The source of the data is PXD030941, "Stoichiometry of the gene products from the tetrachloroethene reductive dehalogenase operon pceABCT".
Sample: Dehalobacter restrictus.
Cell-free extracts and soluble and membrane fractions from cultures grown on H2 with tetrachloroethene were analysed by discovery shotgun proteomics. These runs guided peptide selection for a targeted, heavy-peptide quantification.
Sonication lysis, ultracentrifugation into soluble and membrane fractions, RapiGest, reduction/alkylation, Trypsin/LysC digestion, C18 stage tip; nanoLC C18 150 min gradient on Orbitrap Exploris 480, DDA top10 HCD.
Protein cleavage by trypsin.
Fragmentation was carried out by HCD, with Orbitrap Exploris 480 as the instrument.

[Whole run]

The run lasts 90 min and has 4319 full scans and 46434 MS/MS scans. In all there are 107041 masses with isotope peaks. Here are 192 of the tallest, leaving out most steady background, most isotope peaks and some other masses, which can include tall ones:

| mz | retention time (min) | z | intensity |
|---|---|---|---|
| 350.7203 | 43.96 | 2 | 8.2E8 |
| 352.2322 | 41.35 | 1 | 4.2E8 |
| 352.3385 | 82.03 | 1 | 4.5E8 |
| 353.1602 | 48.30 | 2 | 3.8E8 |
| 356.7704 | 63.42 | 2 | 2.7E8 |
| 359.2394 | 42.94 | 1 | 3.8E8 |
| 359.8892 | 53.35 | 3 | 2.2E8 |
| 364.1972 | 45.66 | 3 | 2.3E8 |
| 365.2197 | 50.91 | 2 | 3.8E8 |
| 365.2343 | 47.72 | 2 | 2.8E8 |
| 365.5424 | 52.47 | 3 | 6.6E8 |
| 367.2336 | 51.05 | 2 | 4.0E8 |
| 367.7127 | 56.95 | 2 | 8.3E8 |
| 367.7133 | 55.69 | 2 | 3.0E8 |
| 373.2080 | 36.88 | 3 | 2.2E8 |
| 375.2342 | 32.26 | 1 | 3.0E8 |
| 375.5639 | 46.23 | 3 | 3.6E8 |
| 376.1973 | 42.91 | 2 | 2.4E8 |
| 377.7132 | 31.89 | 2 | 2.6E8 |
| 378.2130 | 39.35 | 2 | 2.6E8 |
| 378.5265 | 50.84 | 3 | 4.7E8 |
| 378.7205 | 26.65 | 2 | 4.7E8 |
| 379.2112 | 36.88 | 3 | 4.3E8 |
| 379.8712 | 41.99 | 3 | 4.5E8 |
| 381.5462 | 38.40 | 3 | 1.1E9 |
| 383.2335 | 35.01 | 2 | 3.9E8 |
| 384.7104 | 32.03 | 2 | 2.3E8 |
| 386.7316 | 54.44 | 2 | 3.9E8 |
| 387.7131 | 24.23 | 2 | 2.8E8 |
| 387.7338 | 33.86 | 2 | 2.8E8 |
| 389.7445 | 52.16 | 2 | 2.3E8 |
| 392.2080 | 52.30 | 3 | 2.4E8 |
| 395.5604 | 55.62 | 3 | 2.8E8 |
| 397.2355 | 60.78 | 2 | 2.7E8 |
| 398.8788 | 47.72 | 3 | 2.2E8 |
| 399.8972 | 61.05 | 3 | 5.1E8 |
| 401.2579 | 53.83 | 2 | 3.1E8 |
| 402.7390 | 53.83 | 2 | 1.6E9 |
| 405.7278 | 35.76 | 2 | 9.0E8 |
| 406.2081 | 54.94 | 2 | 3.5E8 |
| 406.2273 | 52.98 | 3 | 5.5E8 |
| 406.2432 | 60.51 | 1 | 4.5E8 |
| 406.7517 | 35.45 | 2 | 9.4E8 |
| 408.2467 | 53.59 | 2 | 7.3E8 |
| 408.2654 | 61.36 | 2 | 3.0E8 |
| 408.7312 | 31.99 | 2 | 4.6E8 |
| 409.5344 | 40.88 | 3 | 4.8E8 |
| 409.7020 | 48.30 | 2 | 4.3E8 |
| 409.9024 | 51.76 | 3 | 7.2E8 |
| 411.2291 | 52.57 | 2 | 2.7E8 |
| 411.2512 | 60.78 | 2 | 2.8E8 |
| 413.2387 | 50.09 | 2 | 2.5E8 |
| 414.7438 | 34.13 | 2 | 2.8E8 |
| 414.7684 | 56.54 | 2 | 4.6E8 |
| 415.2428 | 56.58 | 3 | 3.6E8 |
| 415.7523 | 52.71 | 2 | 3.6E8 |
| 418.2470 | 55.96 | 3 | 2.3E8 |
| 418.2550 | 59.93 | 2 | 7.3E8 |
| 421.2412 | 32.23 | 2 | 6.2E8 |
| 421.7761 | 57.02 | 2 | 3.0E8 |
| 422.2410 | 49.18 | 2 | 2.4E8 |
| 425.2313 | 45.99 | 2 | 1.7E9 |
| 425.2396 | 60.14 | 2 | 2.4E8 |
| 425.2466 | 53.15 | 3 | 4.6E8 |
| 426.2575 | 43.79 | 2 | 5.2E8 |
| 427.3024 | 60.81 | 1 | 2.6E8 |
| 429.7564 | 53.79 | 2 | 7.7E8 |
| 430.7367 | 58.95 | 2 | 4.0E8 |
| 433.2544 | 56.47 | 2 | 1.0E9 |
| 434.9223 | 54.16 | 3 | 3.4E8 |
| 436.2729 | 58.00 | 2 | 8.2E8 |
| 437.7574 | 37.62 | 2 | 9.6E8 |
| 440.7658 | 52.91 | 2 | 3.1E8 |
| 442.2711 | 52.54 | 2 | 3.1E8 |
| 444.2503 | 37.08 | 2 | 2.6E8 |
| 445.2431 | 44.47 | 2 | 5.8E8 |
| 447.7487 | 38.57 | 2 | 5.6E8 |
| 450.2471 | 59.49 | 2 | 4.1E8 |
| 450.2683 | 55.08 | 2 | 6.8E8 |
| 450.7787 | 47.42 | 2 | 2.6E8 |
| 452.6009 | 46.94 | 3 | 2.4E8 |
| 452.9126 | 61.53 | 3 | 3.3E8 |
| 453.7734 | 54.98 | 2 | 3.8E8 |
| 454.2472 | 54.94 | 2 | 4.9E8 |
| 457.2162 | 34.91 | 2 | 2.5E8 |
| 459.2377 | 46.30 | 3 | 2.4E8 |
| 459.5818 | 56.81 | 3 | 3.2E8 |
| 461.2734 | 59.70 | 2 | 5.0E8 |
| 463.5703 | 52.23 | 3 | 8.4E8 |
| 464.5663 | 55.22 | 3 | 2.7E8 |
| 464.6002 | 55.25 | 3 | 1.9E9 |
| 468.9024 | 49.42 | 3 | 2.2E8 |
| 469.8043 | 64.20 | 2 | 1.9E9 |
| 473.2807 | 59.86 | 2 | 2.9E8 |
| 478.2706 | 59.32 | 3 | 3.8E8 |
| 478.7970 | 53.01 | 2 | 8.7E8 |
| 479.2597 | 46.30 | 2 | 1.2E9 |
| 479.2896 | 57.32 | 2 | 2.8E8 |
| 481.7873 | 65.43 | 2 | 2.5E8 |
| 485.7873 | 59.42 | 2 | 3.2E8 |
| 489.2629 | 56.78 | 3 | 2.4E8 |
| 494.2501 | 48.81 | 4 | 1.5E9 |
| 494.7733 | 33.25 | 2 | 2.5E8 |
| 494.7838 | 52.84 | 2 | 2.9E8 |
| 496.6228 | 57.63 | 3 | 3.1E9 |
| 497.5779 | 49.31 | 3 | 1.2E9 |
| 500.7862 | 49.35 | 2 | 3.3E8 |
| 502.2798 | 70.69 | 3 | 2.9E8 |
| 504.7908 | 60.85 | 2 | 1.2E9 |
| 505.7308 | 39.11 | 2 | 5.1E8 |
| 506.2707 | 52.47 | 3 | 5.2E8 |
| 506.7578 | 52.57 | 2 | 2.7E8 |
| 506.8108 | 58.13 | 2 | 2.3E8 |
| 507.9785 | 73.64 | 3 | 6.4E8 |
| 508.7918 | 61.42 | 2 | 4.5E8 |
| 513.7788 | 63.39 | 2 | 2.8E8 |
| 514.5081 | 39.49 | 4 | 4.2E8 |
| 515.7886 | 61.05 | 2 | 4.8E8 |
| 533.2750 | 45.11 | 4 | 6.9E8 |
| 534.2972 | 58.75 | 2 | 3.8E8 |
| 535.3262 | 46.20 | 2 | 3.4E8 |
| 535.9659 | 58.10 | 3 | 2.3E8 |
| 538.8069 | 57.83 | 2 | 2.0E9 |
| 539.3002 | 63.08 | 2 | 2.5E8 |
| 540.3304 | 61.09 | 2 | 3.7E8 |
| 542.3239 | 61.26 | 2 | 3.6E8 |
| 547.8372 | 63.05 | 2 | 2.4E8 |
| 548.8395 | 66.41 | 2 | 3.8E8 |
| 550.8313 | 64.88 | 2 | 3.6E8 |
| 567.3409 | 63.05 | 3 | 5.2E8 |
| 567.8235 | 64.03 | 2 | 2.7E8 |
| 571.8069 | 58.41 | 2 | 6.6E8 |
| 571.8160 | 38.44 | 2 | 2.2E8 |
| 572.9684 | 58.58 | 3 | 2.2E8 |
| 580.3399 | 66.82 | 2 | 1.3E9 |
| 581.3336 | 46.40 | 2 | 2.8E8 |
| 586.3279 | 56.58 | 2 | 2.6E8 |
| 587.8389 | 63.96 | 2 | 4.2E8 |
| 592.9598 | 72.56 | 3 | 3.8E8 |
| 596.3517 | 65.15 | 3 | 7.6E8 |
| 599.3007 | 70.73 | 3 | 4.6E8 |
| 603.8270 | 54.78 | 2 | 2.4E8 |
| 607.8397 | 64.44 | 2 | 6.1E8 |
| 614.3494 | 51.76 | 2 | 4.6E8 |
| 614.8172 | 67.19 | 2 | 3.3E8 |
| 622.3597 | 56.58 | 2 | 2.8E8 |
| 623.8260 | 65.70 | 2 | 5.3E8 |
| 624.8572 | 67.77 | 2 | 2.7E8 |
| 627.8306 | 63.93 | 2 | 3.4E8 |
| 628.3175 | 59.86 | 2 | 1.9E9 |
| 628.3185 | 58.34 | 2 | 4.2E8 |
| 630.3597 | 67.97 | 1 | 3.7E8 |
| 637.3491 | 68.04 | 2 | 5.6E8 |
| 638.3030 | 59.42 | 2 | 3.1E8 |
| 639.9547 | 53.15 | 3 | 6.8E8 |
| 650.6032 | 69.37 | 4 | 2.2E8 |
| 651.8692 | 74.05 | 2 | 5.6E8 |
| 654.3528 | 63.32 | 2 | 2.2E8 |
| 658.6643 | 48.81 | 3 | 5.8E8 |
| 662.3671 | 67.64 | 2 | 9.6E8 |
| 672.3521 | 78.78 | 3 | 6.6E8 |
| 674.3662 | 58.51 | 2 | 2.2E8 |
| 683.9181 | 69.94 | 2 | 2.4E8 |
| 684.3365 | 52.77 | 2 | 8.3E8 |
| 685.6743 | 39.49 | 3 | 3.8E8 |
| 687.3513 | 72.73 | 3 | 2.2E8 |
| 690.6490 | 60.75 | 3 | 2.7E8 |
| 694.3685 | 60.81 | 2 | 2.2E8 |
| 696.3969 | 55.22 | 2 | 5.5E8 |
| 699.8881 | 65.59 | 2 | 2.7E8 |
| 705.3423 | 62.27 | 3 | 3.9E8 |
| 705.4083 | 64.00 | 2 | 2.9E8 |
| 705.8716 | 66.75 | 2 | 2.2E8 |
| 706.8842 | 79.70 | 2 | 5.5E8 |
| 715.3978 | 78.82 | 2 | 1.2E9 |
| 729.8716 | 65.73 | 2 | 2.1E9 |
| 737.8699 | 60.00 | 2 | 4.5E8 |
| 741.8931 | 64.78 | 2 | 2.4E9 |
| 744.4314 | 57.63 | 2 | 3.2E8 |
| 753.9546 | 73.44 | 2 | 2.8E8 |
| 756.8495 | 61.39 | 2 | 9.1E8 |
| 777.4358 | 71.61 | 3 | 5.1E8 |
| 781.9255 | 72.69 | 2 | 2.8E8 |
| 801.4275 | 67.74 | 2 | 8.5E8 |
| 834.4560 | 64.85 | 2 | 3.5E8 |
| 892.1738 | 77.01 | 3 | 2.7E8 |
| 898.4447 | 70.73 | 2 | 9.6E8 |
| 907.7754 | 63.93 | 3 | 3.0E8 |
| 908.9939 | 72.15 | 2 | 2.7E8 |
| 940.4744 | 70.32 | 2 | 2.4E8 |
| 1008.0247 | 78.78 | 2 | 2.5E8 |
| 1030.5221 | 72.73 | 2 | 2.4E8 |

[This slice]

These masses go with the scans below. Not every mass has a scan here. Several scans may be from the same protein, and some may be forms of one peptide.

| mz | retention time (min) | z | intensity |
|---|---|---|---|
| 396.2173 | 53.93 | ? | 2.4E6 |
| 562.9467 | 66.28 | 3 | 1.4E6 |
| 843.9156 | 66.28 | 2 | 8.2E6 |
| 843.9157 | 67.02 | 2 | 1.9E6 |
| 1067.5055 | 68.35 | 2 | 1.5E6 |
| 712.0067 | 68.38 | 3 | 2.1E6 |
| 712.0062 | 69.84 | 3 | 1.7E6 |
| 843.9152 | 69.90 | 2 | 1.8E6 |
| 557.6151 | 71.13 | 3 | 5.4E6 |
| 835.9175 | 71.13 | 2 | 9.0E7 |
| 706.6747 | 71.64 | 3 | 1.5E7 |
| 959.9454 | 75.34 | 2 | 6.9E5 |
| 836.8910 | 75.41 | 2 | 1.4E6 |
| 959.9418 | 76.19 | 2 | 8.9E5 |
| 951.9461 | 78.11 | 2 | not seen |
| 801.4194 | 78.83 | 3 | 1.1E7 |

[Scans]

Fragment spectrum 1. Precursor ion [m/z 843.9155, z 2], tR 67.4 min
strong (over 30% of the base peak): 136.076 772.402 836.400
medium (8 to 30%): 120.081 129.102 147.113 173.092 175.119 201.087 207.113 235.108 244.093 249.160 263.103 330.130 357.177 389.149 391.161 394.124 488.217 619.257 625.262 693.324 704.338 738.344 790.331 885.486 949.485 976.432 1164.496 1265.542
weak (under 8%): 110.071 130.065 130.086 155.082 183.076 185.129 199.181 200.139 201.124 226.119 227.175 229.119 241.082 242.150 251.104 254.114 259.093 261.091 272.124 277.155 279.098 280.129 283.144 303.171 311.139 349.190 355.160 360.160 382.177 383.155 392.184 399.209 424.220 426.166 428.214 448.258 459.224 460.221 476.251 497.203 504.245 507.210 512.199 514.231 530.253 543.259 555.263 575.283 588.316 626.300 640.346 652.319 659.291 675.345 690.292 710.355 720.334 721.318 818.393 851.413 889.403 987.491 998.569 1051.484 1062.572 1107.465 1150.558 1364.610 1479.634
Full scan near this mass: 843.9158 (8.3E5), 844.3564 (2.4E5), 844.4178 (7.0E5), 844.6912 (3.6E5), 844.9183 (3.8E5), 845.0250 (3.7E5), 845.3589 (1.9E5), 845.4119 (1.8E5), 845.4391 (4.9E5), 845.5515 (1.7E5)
Fragment assignments:
120.081	imm. F
129.102	y_1-H2O
130.086	y_1-NH3
136.076	imm. Y
147.113	y_1
200.139	y_2-H2O
201.124	y_2-NH3
207.113	a_2
235.108	b_2
349.190	y_3
357.177	int(DQL)
382.177	b_3
389.149	int(PSGM(+15.99))
391.161	int(FDQ)
426.166	int(YFD)
448.258	y_4
488.217	int(PSGM(+15.99)V)
497.203	b_4
504.245	int(FDQL)
588.316	y_6-CH4SO
619.257	int(PSGM(+15.99)VM)
625.262	b_5
652.319	y_6
675.345	y_7-CH4SO
710.355	a_6
720.334	b_6-H2O
721.318	b_6-NH3
738.344	b_6
772.402	y_8-CH4SO
818.393	y_8-H2O
836.400	y_8
885.486	y_9-CH4SO
949.485	y_9
998.569	y_10-CH4SO
1062.572	y_10
Leading candidate: AYFDQLIPSGM(+15.99)VMAK
Reliability: 99%
Source protein: 2-hydroxyacyl-CoA dehydratase (GQ588_12615, A0A857DJ96)

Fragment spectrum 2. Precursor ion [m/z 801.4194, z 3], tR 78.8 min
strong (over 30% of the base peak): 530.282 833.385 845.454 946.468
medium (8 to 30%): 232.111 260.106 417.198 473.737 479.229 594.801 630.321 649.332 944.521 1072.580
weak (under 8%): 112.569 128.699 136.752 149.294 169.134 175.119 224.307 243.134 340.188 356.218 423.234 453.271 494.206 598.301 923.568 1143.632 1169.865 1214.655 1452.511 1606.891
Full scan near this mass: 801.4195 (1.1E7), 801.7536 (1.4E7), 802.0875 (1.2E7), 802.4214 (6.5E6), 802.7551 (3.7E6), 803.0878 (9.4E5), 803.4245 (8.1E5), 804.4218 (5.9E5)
Fragment assignments:
232.111	a_2
243.134	int(IE)
260.106	b_2
340.188	int(PIE)
356.218	int(IEL)
423.234	y_8²⁺
453.271	int(PIEL)
479.229	y_4
494.206	b_4
598.301	int(PVGLC(+57.02)A)
649.332	y_6
833.385	b_7
845.454	y_8
944.521	y_9
946.468	b_8
1072.580	y_11
1214.655	y_13
Leading candidate: C(+57.02)VFSPIELIEAAGAVPVGLC(+57.02)ATK
Reliability: 99%
Source protein: 2-hydroxyacyl-CoA dehydratase (GQ588_12615, A0A857DJ96)

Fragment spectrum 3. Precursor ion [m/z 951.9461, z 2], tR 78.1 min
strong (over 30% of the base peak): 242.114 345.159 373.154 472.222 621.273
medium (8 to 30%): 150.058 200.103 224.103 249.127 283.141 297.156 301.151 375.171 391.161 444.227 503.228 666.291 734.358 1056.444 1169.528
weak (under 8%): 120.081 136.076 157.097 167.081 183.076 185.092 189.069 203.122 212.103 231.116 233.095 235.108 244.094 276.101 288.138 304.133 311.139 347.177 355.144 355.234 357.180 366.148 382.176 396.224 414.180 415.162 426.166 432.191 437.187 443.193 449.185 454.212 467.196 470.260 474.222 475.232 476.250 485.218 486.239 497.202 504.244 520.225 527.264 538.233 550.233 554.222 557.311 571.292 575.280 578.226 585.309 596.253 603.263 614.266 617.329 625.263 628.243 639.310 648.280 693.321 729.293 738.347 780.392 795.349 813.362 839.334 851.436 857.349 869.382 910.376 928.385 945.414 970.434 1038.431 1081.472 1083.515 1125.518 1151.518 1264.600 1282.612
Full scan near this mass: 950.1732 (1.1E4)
Fragment assignments:
120.081	imm. F
136.076	imm. Y
150.058	y_1
183.076	b_2-NH3
200.103	b_2
224.103	int(PSG-H2O)
231.116	y_2-H2O
242.114	int(PSG)
249.127	y_2
276.101	int(SGM)
283.141	b_3-H2O
288.138	int(GMV)
301.151	b_3
304.133	int(TMA)
355.234	int(QLI)
366.148	int(MAY)
373.154	int(PSGM)
375.171	int(SGMV)
382.176	int(AYF)
391.161	int(FDQ)
414.180	b_4-H2O
415.162	b_4-NH3
426.166	int(YFD)
432.191	b_4
437.187	y_4
467.196	int(TMAY)
470.260	int(DQLI)
472.222	int(PSGMV)
475.232	a_5
485.218	b_5-H2O
497.202	int(AYFD)
503.228	b_5
504.244	int(FDQL)
554.222	int(YFDQ)
603.263	y_6-H2O
621.273	y_6
648.280	b_6-H2O
666.291	b_6
734.358	y_7
795.349	b_7-H2O
813.362	b_7
910.376	b_8-H2O
928.385	b_8
1038.431	b_9-H2O
1056.444	b_9
1151.518	b_10-H2O
1169.528	b_10
1264.600	b_11-H2O
1282.612	b_11
Leading candidate: AQTMAYFDQLIPSGMVM
Reliability: 99%
Source protein: 2-hydroxyacyl-CoA dehydratase (GQ588_12615, A0A857DJ96)

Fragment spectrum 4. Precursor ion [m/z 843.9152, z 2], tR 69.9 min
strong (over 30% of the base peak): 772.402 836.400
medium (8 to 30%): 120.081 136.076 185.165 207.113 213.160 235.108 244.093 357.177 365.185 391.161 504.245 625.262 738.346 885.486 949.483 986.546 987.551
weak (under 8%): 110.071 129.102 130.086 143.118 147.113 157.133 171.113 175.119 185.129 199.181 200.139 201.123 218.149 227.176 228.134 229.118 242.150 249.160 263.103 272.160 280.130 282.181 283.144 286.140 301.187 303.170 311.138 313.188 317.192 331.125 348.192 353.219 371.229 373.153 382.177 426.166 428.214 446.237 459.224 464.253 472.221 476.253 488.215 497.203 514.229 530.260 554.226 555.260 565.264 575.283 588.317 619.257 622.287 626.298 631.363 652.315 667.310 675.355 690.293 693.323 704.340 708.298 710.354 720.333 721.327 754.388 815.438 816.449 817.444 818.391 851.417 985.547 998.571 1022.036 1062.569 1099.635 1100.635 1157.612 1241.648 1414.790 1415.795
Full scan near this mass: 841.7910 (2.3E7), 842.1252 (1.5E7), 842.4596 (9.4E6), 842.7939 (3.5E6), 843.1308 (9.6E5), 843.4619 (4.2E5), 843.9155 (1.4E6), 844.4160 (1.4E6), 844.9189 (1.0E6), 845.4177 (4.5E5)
Same precursor as scan 1, but 3 min later. A modification may sit on another residue here, which would move the fragments between the two sites. Recurring here: scan 1's b_4, b_5, b_6, y_1, y_6, y_8, y_9 and y_10.
Fragment assignments:
120.081	imm. F
129.102	y_1-H2O
130.086	y_1-NH3
136.076	imm. Y
147.113	y_1
199.181	int(LI-CO)
200.139	y_2-H2O
201.123	y_2-NH3
207.113	a_2
218.149	y_2
227.176	int(LI)
235.108	b_2
242.150	int(QL)
244.093	int(DQ)
263.103	int(FD)
283.144	int(YF-CO)
301.187	y_3-CH4SO
311.138	int(YF)
357.177	int(DQL)
365.185	y_3
373.153	int(PSGM)
382.177	b_3
391.161	int(FDQ)
426.166	int(YFD)
464.253	y_4
472.221	int(PSGMV)
497.203	b_4
504.245	int(FDQL)
554.226	int(YFDQ)
588.317	y_6-CH4SO
619.257	int(PSGMVM(+15.99))
625.262	b_5
652.315	y_6
710.354	a_6
720.333	b_6-H2O
738.346	b_6
772.402	y_8-CH4SO
818.391	y_8-H2O
836.400	y_8
885.486	y_9-CH4SO
949.483	y_9
998.571	y_10-CH4SO
1062.569	y_10
1241.648	y_12-CH4SO
Leading candidate: AYFDQLIPSGMVM(+15.99)AK
Reliability: 99%
Source protein: 2-hydroxyacyl-CoA dehydratase (GQ588_12615, A0A857DJ96)

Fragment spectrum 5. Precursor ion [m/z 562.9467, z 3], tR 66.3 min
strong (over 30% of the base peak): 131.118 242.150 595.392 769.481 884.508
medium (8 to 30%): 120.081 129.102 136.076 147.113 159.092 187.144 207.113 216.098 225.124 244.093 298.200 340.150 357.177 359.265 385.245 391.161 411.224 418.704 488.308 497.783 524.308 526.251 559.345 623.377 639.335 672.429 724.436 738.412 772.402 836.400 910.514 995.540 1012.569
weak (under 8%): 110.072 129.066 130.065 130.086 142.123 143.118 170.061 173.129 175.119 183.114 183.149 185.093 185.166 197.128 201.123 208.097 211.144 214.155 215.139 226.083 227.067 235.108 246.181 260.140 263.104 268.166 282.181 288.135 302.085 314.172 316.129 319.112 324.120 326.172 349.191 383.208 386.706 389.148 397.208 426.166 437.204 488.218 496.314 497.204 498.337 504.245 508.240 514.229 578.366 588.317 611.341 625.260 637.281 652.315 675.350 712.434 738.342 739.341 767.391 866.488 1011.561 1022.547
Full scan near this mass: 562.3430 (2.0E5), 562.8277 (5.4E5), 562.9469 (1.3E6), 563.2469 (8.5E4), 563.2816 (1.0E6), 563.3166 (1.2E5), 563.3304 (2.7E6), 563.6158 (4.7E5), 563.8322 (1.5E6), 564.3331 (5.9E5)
The same neutral mass as scan 1, in a different charge state. The peaks in common include scan 1's b_2, b_4, b_5, b_6, y_1, y_3, y_6 and y_8.
Fragment assignments:
120.081	imm. F
129.102	y_1-H2O
130.086	y_1-NH3
136.076	imm. Y
147.113	y_1
201.123	y_2-NH3
207.113	a_2
235.108	b_2
349.191	y_3
386.706	y_8-CH4SO²⁺
418.704	y_8²⁺
497.204	b_4
588.317	y_6-CH4SO
625.260	b_5
652.315	y_6
675.350	y_7-CH4SO
738.342	b_6
739.341	y_7
772.402	y_8-CH4SO
836.400	y_8
Leading candidate: AYFDQLIPSGM(+15.99)VMAK
Reliability: 85%
Other candidates: AYFDQLIPSGMVM(+15.99)AK, probability 5%
These differ only in where the modification sits.
Source protein: 2-hydroxyacyl-CoA dehydratase (GQ588_12615, A0A857DJ96)

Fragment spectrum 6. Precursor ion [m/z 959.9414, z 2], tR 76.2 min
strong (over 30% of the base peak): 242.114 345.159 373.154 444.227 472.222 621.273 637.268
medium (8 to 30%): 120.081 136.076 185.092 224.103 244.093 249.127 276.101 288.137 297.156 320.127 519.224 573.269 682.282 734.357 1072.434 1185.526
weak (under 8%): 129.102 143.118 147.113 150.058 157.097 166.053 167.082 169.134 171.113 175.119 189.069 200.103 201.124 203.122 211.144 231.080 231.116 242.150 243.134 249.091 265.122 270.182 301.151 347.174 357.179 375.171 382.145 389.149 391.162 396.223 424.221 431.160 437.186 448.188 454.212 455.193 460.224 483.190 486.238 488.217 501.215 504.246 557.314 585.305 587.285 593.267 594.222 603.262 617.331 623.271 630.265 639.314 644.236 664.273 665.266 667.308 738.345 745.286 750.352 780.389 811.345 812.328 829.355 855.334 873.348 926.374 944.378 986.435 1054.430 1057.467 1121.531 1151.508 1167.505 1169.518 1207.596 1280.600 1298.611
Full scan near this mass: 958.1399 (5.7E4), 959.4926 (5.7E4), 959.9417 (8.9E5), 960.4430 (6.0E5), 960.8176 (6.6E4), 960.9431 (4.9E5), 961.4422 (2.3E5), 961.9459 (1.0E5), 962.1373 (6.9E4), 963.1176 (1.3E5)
Against scan 3, the neutral mass is about 15.99 Da heavier. Shared peaks include that scan's b_2, b_3, y_1, y_2, y_4, y_6 and y_7. Shifted by that mass: that scan's b_4 to 448.188, b_5 to 519.224, b_6 to 682.282, b_7 to 829.355, b_8 to 944.378.
Fragment assignments:
120.081	imm. F
136.076	imm. Y
150.058	y_1
200.103	b_2
224.103	int(PSG-H2O)
231.116	y_2-H2O
242.114	int(PSG)
249.127	y_2
276.101	int(SGM)
288.137	int(GMV)
301.151	b_3
320.127	int(TM(+15.99)A)
357.179	int(DQL)
373.154	int(PSGM)
375.171	int(SGMV)
382.145	int(M(+15.99)AY)
391.162	int(FDQ)
431.160	b_4-NH3
437.186	y_4
448.188	b_4
472.222	int(PSGMV)
483.190	int(TM(+15.99)AY)
501.215	b_5-H2O
504.246	int(FDQL)
519.224	b_5
603.262	y_6-H2O
621.273	y_6
664.273	b_6-H2O
665.266	b_6-NH3
682.282	b_6
734.357	y_7
811.345	b_7-H2O
812.328	b_7-NH3
829.355	b_7
926.374	b_8-H2O
944.378	b_8
1054.430	b_9-H2O
1072.434	b_9
1121.531	b_10-CH4SO
1167.505	b_10-H2O
1185.526	b_10
1280.600	b_11-H2O
1298.611	b_11
Leading candidate: AQTM(+15.99)AYFDQLIPSGMVM
Reliability: 99%
Source protein: 2-hydroxyacyl-CoA dehydratase (GQ588_12615, A0A857DJ96)

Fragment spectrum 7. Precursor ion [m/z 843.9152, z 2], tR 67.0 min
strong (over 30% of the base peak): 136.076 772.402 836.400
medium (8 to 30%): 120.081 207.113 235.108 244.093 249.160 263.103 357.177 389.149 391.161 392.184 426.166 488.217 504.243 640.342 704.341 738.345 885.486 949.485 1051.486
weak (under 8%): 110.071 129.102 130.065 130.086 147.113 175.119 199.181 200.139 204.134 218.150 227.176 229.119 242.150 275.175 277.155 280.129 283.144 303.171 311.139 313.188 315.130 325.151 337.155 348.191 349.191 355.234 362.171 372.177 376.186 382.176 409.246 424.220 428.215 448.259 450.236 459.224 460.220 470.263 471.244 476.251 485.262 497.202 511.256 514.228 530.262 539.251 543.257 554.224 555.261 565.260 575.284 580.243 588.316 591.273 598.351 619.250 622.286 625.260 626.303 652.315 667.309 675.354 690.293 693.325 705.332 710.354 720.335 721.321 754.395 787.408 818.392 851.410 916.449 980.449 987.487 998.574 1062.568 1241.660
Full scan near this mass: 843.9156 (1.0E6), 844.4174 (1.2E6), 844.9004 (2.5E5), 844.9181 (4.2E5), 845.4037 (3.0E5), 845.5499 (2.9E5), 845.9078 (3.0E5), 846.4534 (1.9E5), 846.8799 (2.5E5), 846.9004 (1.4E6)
The same precursor as scan 4, but 3 min earlier. A modification may sit on another residue here, which would move the fragments between the two sites. Recurring here: that scan's b_5, b_6, y_1, y_2, y_6, y_8, y_9 and y_10.
Fragment assignments:
120.081	imm. F
129.102	y_1-H2O
130.086	y_1-NH3
136.076	imm. Y
147.113	y_1
200.139	y_2-H2O
207.113	a_2
218.150	y_2
235.108	b_2
349.191	y_3
355.234	int(QLI)
357.177	int(DQL)
382.176	b_3
389.149	int(PSGM(+15.99))
391.161	int(FDQ)
426.166	int(YFD)
448.259	y_4
470.263	int(DQLI)
488.217	int(PSGM(+15.99)V)
497.202	b_4
504.243	int(FDQL)
554.224	int(YFDQ)
588.316	y_6-CH4SO
625.260	b_5
652.315	y_6
710.354	a_6
720.335	b_6-H2O
721.321	b_6-NH3
738.345	b_6
772.402	y_8-CH4SO
818.392	y_8-H2O
836.400	y_8
885.486	y_9-CH4SO
949.485	y_9
998.574	y_10-CH4SO
1062.568	y_10
1241.660	y_12-CH4SO
Leading candidate: AYFDQLIPSGM(+15.99)VMAK
Reliability: 99%
Source protein: 2-hydroxyacyl-CoA dehydratase (GQ588_12615, A0A857DJ96)

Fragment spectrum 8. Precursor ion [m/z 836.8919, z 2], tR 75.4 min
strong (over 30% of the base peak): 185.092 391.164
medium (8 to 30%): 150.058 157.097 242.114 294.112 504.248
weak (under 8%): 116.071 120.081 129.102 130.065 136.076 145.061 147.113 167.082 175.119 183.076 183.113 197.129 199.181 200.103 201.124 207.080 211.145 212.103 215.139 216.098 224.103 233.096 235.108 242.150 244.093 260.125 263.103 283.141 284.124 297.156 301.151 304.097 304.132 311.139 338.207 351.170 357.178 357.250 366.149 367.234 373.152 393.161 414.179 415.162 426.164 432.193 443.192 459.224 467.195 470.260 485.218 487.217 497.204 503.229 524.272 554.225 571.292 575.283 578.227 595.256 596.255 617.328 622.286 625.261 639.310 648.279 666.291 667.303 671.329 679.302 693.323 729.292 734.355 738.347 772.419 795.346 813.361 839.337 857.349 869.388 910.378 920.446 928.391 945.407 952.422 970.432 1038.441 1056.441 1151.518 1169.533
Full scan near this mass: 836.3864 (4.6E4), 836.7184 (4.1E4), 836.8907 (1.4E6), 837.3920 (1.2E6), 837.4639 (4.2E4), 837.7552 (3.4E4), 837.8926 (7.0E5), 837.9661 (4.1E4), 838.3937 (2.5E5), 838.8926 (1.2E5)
Against scan 3, this peptide measures about 230.11 Da lighter. The peaks in common include scan 3's b_4, b_5, b_6, b_7, b_8, b_9, b_10 and y_1. Shifted by that mass: scan 3's y_4 to 207.080 (y_2 here), y_6 to 391.164 (y_4 here), y_7 to 504.248 (y_5 here).
Fragment assignments:
120.081	imm. F
136.076	imm. Y
145.061	int(SG)
150.058	y_1
157.097	int(PS-CO)
167.082	int(PS-H2O)
183.076	b_2-NH3
185.092	int(PS)
200.103	b_2
207.080	y_2
211.145	int(IP)
216.098	int(DQ-CO)
224.103	int(PSG-H2O)
233.096	int(TM)
235.108	int(AY)
242.114	int(PSG)
242.150	int(QL)
244.093	int(DQ)
263.103	int(FD)
283.141	b_3-H2O
284.124	b_3-NH3
294.112	y_3
301.151	b_3
304.132	int(TMA)
311.139	int(YF)
357.178	int(DQL)
366.149	int(MAY)
373.152	y_4-H2O
391.164	y_4
414.179	b_4-H2O
415.162	b_4-NH3
426.164	int(YFD)
432.193	b_4
467.195	int(TMAY)
470.260	int(DQLI)
485.218	b_5-H2O
497.204	int(AYFD)
503.229	b_5
504.248	y_5
554.225	int(YFDQ)
617.328	y_6
648.279	b_6-H2O
666.291	b_6
795.346	b_7-H2O
813.361	b_7
910.378	b_8-H2O
928.391	b_8
1038.441	b_9-H2O
1056.441	b_9
1151.518	b_10-H2O
1169.533	b_10
Leading candidate: AQTMAYFDQLIPSGM
Reliability: 99%
Source protein: 2-hydroxyacyl-CoA dehydratase (GQ588_12615, A0A857DJ96)

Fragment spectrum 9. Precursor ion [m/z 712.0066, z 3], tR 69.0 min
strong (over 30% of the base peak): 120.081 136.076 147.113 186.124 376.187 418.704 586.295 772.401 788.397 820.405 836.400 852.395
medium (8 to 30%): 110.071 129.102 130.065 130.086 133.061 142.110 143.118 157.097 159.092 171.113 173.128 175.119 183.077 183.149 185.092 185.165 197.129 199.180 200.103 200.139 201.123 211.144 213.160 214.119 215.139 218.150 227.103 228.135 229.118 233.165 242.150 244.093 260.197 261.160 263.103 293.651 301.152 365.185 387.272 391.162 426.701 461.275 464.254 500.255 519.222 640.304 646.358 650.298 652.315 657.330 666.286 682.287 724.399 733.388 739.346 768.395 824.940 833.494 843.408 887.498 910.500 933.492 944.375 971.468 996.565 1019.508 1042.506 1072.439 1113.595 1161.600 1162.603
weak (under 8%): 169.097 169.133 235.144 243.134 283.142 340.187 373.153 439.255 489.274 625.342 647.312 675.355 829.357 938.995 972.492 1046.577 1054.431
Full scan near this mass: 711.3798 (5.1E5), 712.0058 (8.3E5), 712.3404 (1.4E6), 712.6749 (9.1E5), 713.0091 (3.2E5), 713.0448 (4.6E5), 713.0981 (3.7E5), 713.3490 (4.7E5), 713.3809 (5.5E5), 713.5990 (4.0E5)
Against scan 6, the neutral mass is about 215.13 Da heavier. Recurring here: that scan's b_2, b_3, b_5, b_6, b_7, b_8 and b_9. Moved by the same mass: scan 6's y_1 to 365.185 (y_3 here), y_2 to 464.254 (y_4 here), y_4 to 652.315 (y_6 here), y_6 to 836.400 (y_8 here).
Fragment assignments:
120.081	imm. F
129.102	y_1-H2O
130.086	y_1-NH3
136.076	imm. Y
147.113	y_1
183.077	b_2-NH3
200.103	b_2
200.139	y_2-H2O
201.123	y_2-NH3
218.150	y_2
283.142	b_3-H2O
301.152	b_3
365.185	y_3
373.153	int(PSGM)
391.162	int(FDQ)
418.704	y_8²⁺
464.254	y_4
519.222	b_5
652.315	y_6
682.287	b_6
739.346	y_7
772.401	y_8-CH4SO
829.357	b_7
836.400	y_8
944.375	b_8
1054.431	b_9-H2O
1072.439	b_9
Leading candidate: AQTM(+15.99)AYFDQLIPSGMVM(+15.99)AK
Reliability: 99%
Source protein: 2-hydroxyacyl-CoA dehydratase (GQ588_12615, A0A857DJ96)
Further peaks fit a co-eluting peptide: IFDLIGLSSEEAK [z=2] - b_2 261.160, b_3 376.187, b_4 489.274, y_6 650.298, y_8 820.405, y_9 933.492, y_10 1046.577, y_11 1161.600

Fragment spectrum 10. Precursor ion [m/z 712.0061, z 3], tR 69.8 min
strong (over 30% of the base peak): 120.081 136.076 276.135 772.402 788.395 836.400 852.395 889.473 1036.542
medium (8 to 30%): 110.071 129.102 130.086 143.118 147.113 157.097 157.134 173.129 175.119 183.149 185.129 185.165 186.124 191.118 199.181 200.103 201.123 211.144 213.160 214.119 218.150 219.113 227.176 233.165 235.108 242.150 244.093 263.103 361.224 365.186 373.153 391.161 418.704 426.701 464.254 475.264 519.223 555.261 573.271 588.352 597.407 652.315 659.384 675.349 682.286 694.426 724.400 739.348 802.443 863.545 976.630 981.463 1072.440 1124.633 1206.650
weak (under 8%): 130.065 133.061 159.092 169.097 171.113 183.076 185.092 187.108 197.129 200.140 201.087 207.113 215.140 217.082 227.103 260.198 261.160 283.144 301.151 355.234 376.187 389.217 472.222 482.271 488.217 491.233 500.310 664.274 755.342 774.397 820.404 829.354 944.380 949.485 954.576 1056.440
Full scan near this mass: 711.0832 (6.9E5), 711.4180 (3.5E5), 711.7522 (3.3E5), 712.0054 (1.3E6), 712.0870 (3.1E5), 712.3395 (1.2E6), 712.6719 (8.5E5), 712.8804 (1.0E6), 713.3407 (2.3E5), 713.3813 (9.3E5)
The same precursor as scan 9. The peaks in common include scan 9's y_1, y_2, y_3, y_4, y_6, y_7, y_8 and y_8²⁺.
Fragment assignments:
120.081	imm. F
129.102	y_1-H2O
130.086	y_1-NH3
136.076	imm. Y
147.113	y_1
183.076	b_2-NH3
200.103	b_2
200.140	y_2-H2O
201.123	y_2-NH3
218.150	y_2
283.144	b_3-H2O
301.151	b_3
355.234	int(QLI)
365.186	y_3
373.153	int(PSGM)
391.161	int(FDQ)
418.704	y_8²⁺
464.254	y_4
472.222	int(PSGMV)
519.223	b_5
652.315	y_6
664.274	b_6-H2O
675.349	y_7-CH4SO
682.286	b_6
739.348	y_7
772.402	y_8-CH4SO
829.354	b_7
836.400	y_8
944.380	b_8
949.485	y_9
1072.440	b_9
Leading candidate: AQTM(+15.99)AYFDQLIPSGMVM(+15.99)AK
Reliability: 99%
Source protein: 2-hydroxyacyl-CoA dehydratase (GQ588_12615, A0A857DJ96)

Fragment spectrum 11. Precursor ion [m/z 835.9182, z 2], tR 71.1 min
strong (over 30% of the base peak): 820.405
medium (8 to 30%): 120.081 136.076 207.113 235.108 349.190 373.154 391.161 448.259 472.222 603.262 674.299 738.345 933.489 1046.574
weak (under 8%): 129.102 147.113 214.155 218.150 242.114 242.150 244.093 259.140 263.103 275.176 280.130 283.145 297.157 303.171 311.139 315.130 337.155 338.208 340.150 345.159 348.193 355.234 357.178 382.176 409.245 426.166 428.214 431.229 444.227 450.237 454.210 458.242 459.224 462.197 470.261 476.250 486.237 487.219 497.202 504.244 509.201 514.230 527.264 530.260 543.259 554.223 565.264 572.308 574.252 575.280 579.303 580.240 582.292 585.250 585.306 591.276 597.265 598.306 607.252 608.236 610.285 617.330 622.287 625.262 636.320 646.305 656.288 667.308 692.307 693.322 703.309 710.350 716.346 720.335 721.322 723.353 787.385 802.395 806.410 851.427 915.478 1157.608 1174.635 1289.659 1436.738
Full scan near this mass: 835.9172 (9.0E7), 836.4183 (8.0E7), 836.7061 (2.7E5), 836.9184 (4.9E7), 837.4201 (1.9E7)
Relative to scan 4, this peptide measures about 15.99 Da lighter. Recurring here: that scan's b_2, b_3, b_4, b_5, b_6, y_1 and y_2. Moved by the same mass: that scan's y_3 to 349.190, y_4 to 448.259, y_6 to 636.320, y_8 to 820.405, y_9 to 933.489.
Fragment assignments:
120.081	imm. F
129.102	y_1-H2O
136.076	imm. Y
147.113	y_1
207.113	a_2
214.155	int(QL-CO)
218.150	y_2
235.108	b_2
242.114	int(PSG)
242.150	int(QL)
244.093	int(DQ)
263.103	int(FD)
283.145	int(YF-CO)
311.139	int(YF)
349.190	y_3
355.234	int(QLI)
357.178	int(DQL)
373.154	int(PSGM)
382.176	b_3
391.161	int(FDQ)
426.166	int(YFD)
431.229	y_4-NH3
448.259	y_4
458.242	y_9-H2O²⁺
470.261	int(DQLI)
472.222	int(PSGMV)
497.202	b_4
504.244	int(FDQL)
554.223	int(YFDQ)
579.303	y_5
597.265	a_5
603.262	int(PSGMVM)
607.252	b_5-H2O
608.236	b_5-NH3
625.262	b_5
636.320	y_6
710.350	y_13-NH3²⁺
720.335	b_6-H2O
721.322	b_6-NH3
723.353	y_7
738.345	b_6
802.395	y_8-H2O
820.405	y_8
851.427	b_7
915.478	y_9-H2O
933.489	y_9
1046.574	y_10
1157.608	y_11-NH3
1174.635	y_11
1289.659	y_12
1436.738	y_13
Leading candidate: AYFDQLIPSGMVMAK
Reliability: 99%
Source protein: 2-hydroxyacyl-CoA dehydratase (GQ588_12615, A0A857DJ96)

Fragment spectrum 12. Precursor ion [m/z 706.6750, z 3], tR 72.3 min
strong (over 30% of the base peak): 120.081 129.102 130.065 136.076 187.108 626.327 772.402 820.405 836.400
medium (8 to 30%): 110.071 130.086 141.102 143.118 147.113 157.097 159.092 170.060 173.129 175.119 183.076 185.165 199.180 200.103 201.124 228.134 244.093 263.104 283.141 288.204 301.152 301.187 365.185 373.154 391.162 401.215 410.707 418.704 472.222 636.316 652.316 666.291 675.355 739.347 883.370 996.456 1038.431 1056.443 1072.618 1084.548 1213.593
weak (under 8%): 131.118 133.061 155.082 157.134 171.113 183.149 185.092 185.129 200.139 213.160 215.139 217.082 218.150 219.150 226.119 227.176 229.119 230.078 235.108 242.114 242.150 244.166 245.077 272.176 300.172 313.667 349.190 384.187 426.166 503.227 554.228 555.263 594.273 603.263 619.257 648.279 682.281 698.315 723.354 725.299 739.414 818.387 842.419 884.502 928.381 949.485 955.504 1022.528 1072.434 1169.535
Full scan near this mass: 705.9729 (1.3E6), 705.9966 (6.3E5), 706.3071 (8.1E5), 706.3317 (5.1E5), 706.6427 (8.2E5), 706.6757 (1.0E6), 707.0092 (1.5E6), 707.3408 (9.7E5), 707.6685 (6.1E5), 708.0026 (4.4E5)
Compared with scan 10, the neutral mass is about 15.99 Da lighter. The peaks in common include that scan's b_3, y_1, y_2, y_6, y_7, y_8, y_8²⁺ and y_9. Shifted by that mass: scan 10's b_5 to 503.227, b_6 to 666.291, b_8 to 928.381, b_9 to 1056.443, y_3 to 349.190.
Fragment assignments:
120.081	imm. F
129.102	y_1-H2O
130.086	y_1-NH3
136.076	imm. Y
147.113	y_1
183.076	b_2-NH3
200.103	b_2
200.139	y_2-H2O
201.124	y_2-NH3
218.150	y_2
242.114	int(PSG)
283.141	b_3-H2O
301.152	b_3
349.190	y_3
391.162	int(FDQ)
418.704	y_8²⁺
426.166	int(YFD)
503.227	b_5
554.228	int(YFDQ)
619.257	int(PSGM(+15.99)VM)
648.279	b_6-H2O
652.316	y_6
666.291	b_6
739.347	y_7
772.402	y_8-CH4SO
818.387	y_8-H2O
836.400	y_8
928.381	b_8
949.485	y_9
1038.431	b_9-H2O
1056.443	b_9
1169.535	b_10
Leading candidate: AQTMAYFDQLIPSGM(+15.99)VMAK
Reliability: 65%
Other candidates: AQTMAYFDQLIPSGMVM(+15.99)AK, probability 30%
These differ only in where the modification sits.
Source protein: 2-hydroxyacyl-CoA dehydratase (GQ588_12615, A0A857DJ96)

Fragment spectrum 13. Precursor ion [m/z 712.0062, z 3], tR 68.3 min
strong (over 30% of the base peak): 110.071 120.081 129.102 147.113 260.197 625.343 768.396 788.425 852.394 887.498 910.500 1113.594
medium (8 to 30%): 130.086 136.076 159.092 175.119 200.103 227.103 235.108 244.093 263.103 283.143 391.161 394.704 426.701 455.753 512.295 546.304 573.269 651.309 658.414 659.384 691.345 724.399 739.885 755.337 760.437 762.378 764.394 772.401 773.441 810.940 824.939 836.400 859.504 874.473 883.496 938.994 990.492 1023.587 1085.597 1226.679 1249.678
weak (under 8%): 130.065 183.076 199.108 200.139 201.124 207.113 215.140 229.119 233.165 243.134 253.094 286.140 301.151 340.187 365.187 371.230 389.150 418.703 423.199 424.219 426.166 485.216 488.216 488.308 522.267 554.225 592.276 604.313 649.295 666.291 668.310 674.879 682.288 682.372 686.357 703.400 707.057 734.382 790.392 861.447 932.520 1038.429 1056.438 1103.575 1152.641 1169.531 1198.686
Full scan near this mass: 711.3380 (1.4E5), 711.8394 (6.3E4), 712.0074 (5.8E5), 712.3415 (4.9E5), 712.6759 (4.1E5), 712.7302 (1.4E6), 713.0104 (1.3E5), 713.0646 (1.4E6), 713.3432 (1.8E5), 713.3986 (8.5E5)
The same precursor as scan 10. A modification may sit on another residue here, which would move the fragments between the two sites. Recurring here: scan 10's b_2, b_3, y_1 and y_3.
Fragment assignments:
120.081	imm. F
129.102	y_1-H2O
130.086	y_1-NH3
136.076	imm. Y
147.113	y_1
183.076	b_2-NH3
200.103	b_2
200.139	y_2-H2O
201.124	y_2-NH3
283.143	b_3-H2O
301.151	b_3
365.187	y_3
389.150	int(PSGM(+15.99))
391.161	int(FDQ)
394.704	y_8-CH4SO²⁺
426.166	int(YFD)
426.701	y_8²⁺
485.216	b_5-H2O
488.216	int(PSGM(+15.99)V)
554.225	int(YFDQ)
604.313	y_6-CH4SO
666.291	b_6
668.310	y_6
691.345	y_7-CH4SO
755.337	y_7
852.394	y_8
1038.429	b_9-H2O
1056.438	b_9
1169.531	b_10
Leading candidate: AQTMAYFDQLIPSGM(+15.99)VM(+15.99)AK
Reliability: 99%
Source protein: 2-hydroxyacyl-CoA dehydratase (GQ588_12615, A0A857DJ96)
Further peaks fit a co-eluting peptide: RLFELEVPEIHDGIVEIK [z=3] - y_2 260.197, y_4 488.308, b_4 546.304, y_6 658.414, b_5 659.384, y_7 773.441, b_6 788.425, b_7 887.498, y_8 910.500, y_9 1023.587, b_9 1113.594, b_10 1226.679, y_11 1249.678

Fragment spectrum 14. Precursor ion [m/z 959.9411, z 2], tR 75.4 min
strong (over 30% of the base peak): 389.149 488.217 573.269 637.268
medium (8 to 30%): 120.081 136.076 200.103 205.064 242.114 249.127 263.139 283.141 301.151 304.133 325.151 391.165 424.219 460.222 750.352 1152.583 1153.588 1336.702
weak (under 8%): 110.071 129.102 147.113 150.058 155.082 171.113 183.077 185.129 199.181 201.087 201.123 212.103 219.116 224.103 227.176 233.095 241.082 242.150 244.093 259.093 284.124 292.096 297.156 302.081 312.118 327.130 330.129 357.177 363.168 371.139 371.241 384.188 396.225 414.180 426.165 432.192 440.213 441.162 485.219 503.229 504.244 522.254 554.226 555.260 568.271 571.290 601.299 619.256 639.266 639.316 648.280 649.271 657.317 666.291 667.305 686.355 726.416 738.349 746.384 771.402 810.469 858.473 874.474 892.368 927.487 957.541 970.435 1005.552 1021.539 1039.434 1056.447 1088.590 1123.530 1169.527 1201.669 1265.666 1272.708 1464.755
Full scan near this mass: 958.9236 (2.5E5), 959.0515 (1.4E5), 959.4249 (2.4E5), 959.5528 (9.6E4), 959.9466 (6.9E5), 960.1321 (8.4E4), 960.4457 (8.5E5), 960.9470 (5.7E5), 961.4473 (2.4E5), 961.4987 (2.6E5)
The same precursor as scan 6. A modification may sit on another residue here, which would move the fragments between the two sites. Shared peaks include scan 6's b_2, b_3, y_1 and y_2.
Fragment assignments:
120.081	imm. F
136.076	imm. Y
150.058	y_1
183.077	b_2-NH3
200.103	b_2
224.103	int(PSG-H2O)
242.114	int(PSG)
249.127	y_2
283.141	b_3-H2O
284.124	b_3-NH3
292.096	int(SGM(+15.99))
301.151	b_3
304.133	int(TMA)
357.177	int(DQL)
389.149	int(PSGM(+15.99))
391.165	int(SGM(+15.99)V)
414.180	b_4-H2O
426.165	int(YFD)
432.192	b_4
485.219	b_5-H2O
488.217	int(PSGM(+15.99)V)
503.229	b_5
504.244	int(FDQL)
554.226	int(YFDQ)
573.269	y_6-CH4SO
619.256	y_6-H2O
637.268	y_6
648.280	b_6-H2O
649.271	b_6-NH3
666.291	b_6
686.355	y_7-CH4SO
750.352	y_7
1056.447	b_9
1169.527	b_10
Leading candidate: AQTMAYFDQLIPSGM(+15.99)VM
Reliability: 98%
Source protein: 2-hydroxyacyl-CoA dehydratase (GQ588_12615, A0A857DJ96)

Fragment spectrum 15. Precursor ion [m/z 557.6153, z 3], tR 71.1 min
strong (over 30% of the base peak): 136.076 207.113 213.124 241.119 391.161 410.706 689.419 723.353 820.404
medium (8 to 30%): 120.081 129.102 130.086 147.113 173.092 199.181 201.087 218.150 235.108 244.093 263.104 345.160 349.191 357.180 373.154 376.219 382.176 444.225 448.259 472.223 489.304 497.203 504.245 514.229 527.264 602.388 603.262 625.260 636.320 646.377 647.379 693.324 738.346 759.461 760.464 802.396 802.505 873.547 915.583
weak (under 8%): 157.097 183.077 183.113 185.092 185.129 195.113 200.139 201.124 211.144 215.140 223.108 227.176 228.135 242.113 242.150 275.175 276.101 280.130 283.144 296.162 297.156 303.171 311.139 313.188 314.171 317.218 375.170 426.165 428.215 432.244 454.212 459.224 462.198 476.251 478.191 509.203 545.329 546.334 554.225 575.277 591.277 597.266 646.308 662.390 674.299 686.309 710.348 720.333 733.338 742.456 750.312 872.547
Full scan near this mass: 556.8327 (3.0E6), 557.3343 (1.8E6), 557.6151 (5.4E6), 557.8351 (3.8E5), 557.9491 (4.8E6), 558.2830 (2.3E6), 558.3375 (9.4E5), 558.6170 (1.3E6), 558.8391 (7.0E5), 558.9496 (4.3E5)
The same neutral mass as scan 11, at another charge and at about the same time. Shared peaks include that scan's b_6, y_1, y_2, y_3, y_4, y_6, y_7 and y_8.
Fragment assignments:
120.081	imm. F
129.102	y_1-H2O
130.086	y_1-NH3
136.076	imm. Y
147.113	y_1
200.139	y_2-H2O
201.124	y_2-NH3
207.113	a_2
218.150	y_2
235.108	b_2
242.113	int(PSG)
276.101	int(SGM)
349.191	y_3
357.180	int(DQL)
373.154	int(PSGM)
375.170	int(SGMV)
382.176	b_3
391.161	int(FDQ)
410.706	y_8²⁺
426.165	int(YFD)
448.259	y_4
472.223	int(PSGMV)
497.203	b_4
504.245	int(FDQL)
554.225	int(YFDQ)
597.266	a_5
603.262	int(PSGMVM)
625.260	b_5
636.320	y_6
710.348	y_13-NH3²⁺
720.333	b_6-H2O
723.353	y_7
738.346	b_6
802.396	y_8-H2O
820.404	y_8
Leading candidate: AYFDQLIPSGMVMAK
Reliability: 99%
Source protein: 2-hydroxyacyl-CoA dehydratase (GQ588_12615, A0A857DJ96)

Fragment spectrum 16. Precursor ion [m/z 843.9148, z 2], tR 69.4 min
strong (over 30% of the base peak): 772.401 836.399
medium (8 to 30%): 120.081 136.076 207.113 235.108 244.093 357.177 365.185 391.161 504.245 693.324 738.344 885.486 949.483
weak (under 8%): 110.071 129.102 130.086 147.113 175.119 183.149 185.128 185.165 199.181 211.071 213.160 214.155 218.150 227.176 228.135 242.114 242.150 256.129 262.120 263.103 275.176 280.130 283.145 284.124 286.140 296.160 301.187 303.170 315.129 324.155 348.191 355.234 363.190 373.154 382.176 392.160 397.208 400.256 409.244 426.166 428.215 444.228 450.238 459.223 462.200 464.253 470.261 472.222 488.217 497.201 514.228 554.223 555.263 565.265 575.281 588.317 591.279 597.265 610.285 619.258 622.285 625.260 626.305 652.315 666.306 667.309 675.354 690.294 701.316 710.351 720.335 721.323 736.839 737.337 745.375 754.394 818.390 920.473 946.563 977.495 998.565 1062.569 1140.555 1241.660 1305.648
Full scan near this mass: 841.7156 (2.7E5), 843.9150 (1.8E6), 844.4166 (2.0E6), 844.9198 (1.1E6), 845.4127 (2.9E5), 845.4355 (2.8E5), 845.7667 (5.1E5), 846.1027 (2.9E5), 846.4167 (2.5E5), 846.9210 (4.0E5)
Same precursor as scan 4 and at about the same time. Shared peaks include that scan's y_1, y_2, y_3, y_4, y_6, y_8, y_9 and y_10.
Fragment assignments:
120.081	imm. F
129.102	y_1-H2O
130.086	y_1-NH3
136.076	imm. Y
147.113	y_1
199.181	int(LI-CO)
207.113	a_2
214.155	int(QL-CO)
218.150	y_2
227.176	int(LI)
235.108	b_2
242.114	int(PSG)
242.150	int(QL)
244.093	int(DQ)
263.103	int(FD)
301.187	y_3-CH4SO
355.234	int(QLI)
357.177	int(DQL)
365.185	y_3
373.154	int(PSGM)
382.176	b_3
391.161	int(FDQ)
400.256	y_4-CH4SO
426.166	int(YFD)
464.253	y_4
470.261	int(DQLI)
472.222	int(PSGMV)
497.201	b_4
504.245	int(FDQL)
554.223	int(YFDQ)
588.317	y_6-CH4SO
597.265	a_5
619.258	int(PSGMVM(+15.99))
625.260	b_5
652.315	y_6
710.351	a_6
720.335	b_6-H2O
721.323	b_6-NH3
738.344	b_6
772.401	y_8-CH4SO
818.390	y_8-H2O
836.399	y_8
885.486	y_9-CH4SO
949.483	y_9
998.565	y_10-CH4SO
1062.569	y_10
1241.660	y_12-CH4SO
1305.648	y_12
Leading candidate: AYFDQLIPSGMVM(+15.99)AK
Reliability: 99%
Source protein: 2-hydroxyacyl-CoA dehydratase (GQ588_12615, A0A857DJ96)

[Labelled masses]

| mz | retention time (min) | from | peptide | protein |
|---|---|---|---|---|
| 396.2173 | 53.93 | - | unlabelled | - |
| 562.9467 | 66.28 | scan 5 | AYFDQLIPSGM(+15.99)VMAK (site uncertain) | 2-hydroxyacyl-CoA dehydratase (A0A857DJ96) |
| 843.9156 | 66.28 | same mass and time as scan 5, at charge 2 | AYFDQLIPSGM(+15.99)VMAK (site uncertain) | 2-hydroxyacyl-CoA dehydratase (A0A857DJ96) |
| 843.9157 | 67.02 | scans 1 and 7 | AYFDQLIPSGM(+15.99)VMAK | 2-hydroxyacyl-CoA dehydratase (A0A857DJ96) |
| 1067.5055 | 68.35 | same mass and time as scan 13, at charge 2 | AQTMAYFDQLIPSGM(+15.99)VM(+15.99)AK | 2-hydroxyacyl-CoA dehydratase (A0A857DJ96) |
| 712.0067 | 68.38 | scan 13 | AQTMAYFDQLIPSGM(+15.99)VM(+15.99)AK | 2-hydroxyacyl-CoA dehydratase (A0A857DJ96) |
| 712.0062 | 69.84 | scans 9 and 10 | AQTM(+15.99)AYFDQLIPSGMVM(+15.99)AK | 2-hydroxyacyl-CoA dehydratase (A0A857DJ96) |
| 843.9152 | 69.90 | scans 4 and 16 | AYFDQLIPSGMVM(+15.99)AK | 2-hydroxyacyl-CoA dehydratase (A0A857DJ96) |
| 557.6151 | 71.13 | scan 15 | AYFDQLIPSGMVMAK | 2-hydroxyacyl-CoA dehydratase (A0A857DJ96) |
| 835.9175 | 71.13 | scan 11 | AYFDQLIPSGMVMAK | 2-hydroxyacyl-CoA dehydratase (A0A857DJ96) |
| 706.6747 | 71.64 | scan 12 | AQTMAYFDQLIPSGM(+15.99)VMAK (site uncertain) | 2-hydroxyacyl-CoA dehydratase (A0A857DJ96) |
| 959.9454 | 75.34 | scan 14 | AQTMAYFDQLIPSGM(+15.99)VM | 2-hydroxyacyl-CoA dehydratase (A0A857DJ96) |
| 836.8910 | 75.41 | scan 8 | AQTMAYFDQLIPSGM | 2-hydroxyacyl-CoA dehydratase (A0A857DJ96) |
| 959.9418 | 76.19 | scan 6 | AQTM(+15.99)AYFDQLIPSGMVM | 2-hydroxyacyl-CoA dehydratase (A0A857DJ96) |
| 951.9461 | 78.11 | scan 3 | AQTMAYFDQLIPSGMVM | 2-hydroxyacyl-CoA dehydratase (A0A857DJ96) |
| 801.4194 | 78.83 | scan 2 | C(+57.02)VFSPIELIEAAGAVPVGLC(+57.02)ATK | 2-hydroxyacyl-CoA dehydratase (A0A857DJ96) |

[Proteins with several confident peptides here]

- Scans 1, 2, 3, 4, 5, 6, 7, 8, 9, 10, 11, 12, 13, 14, 15 and 16: 5 peptides of 2-hydroxyacyl-CoA dehydratase (GQ588_12615, A0A857DJ96). These scans cover residues 3-21 and 35-57 of its 380 residues.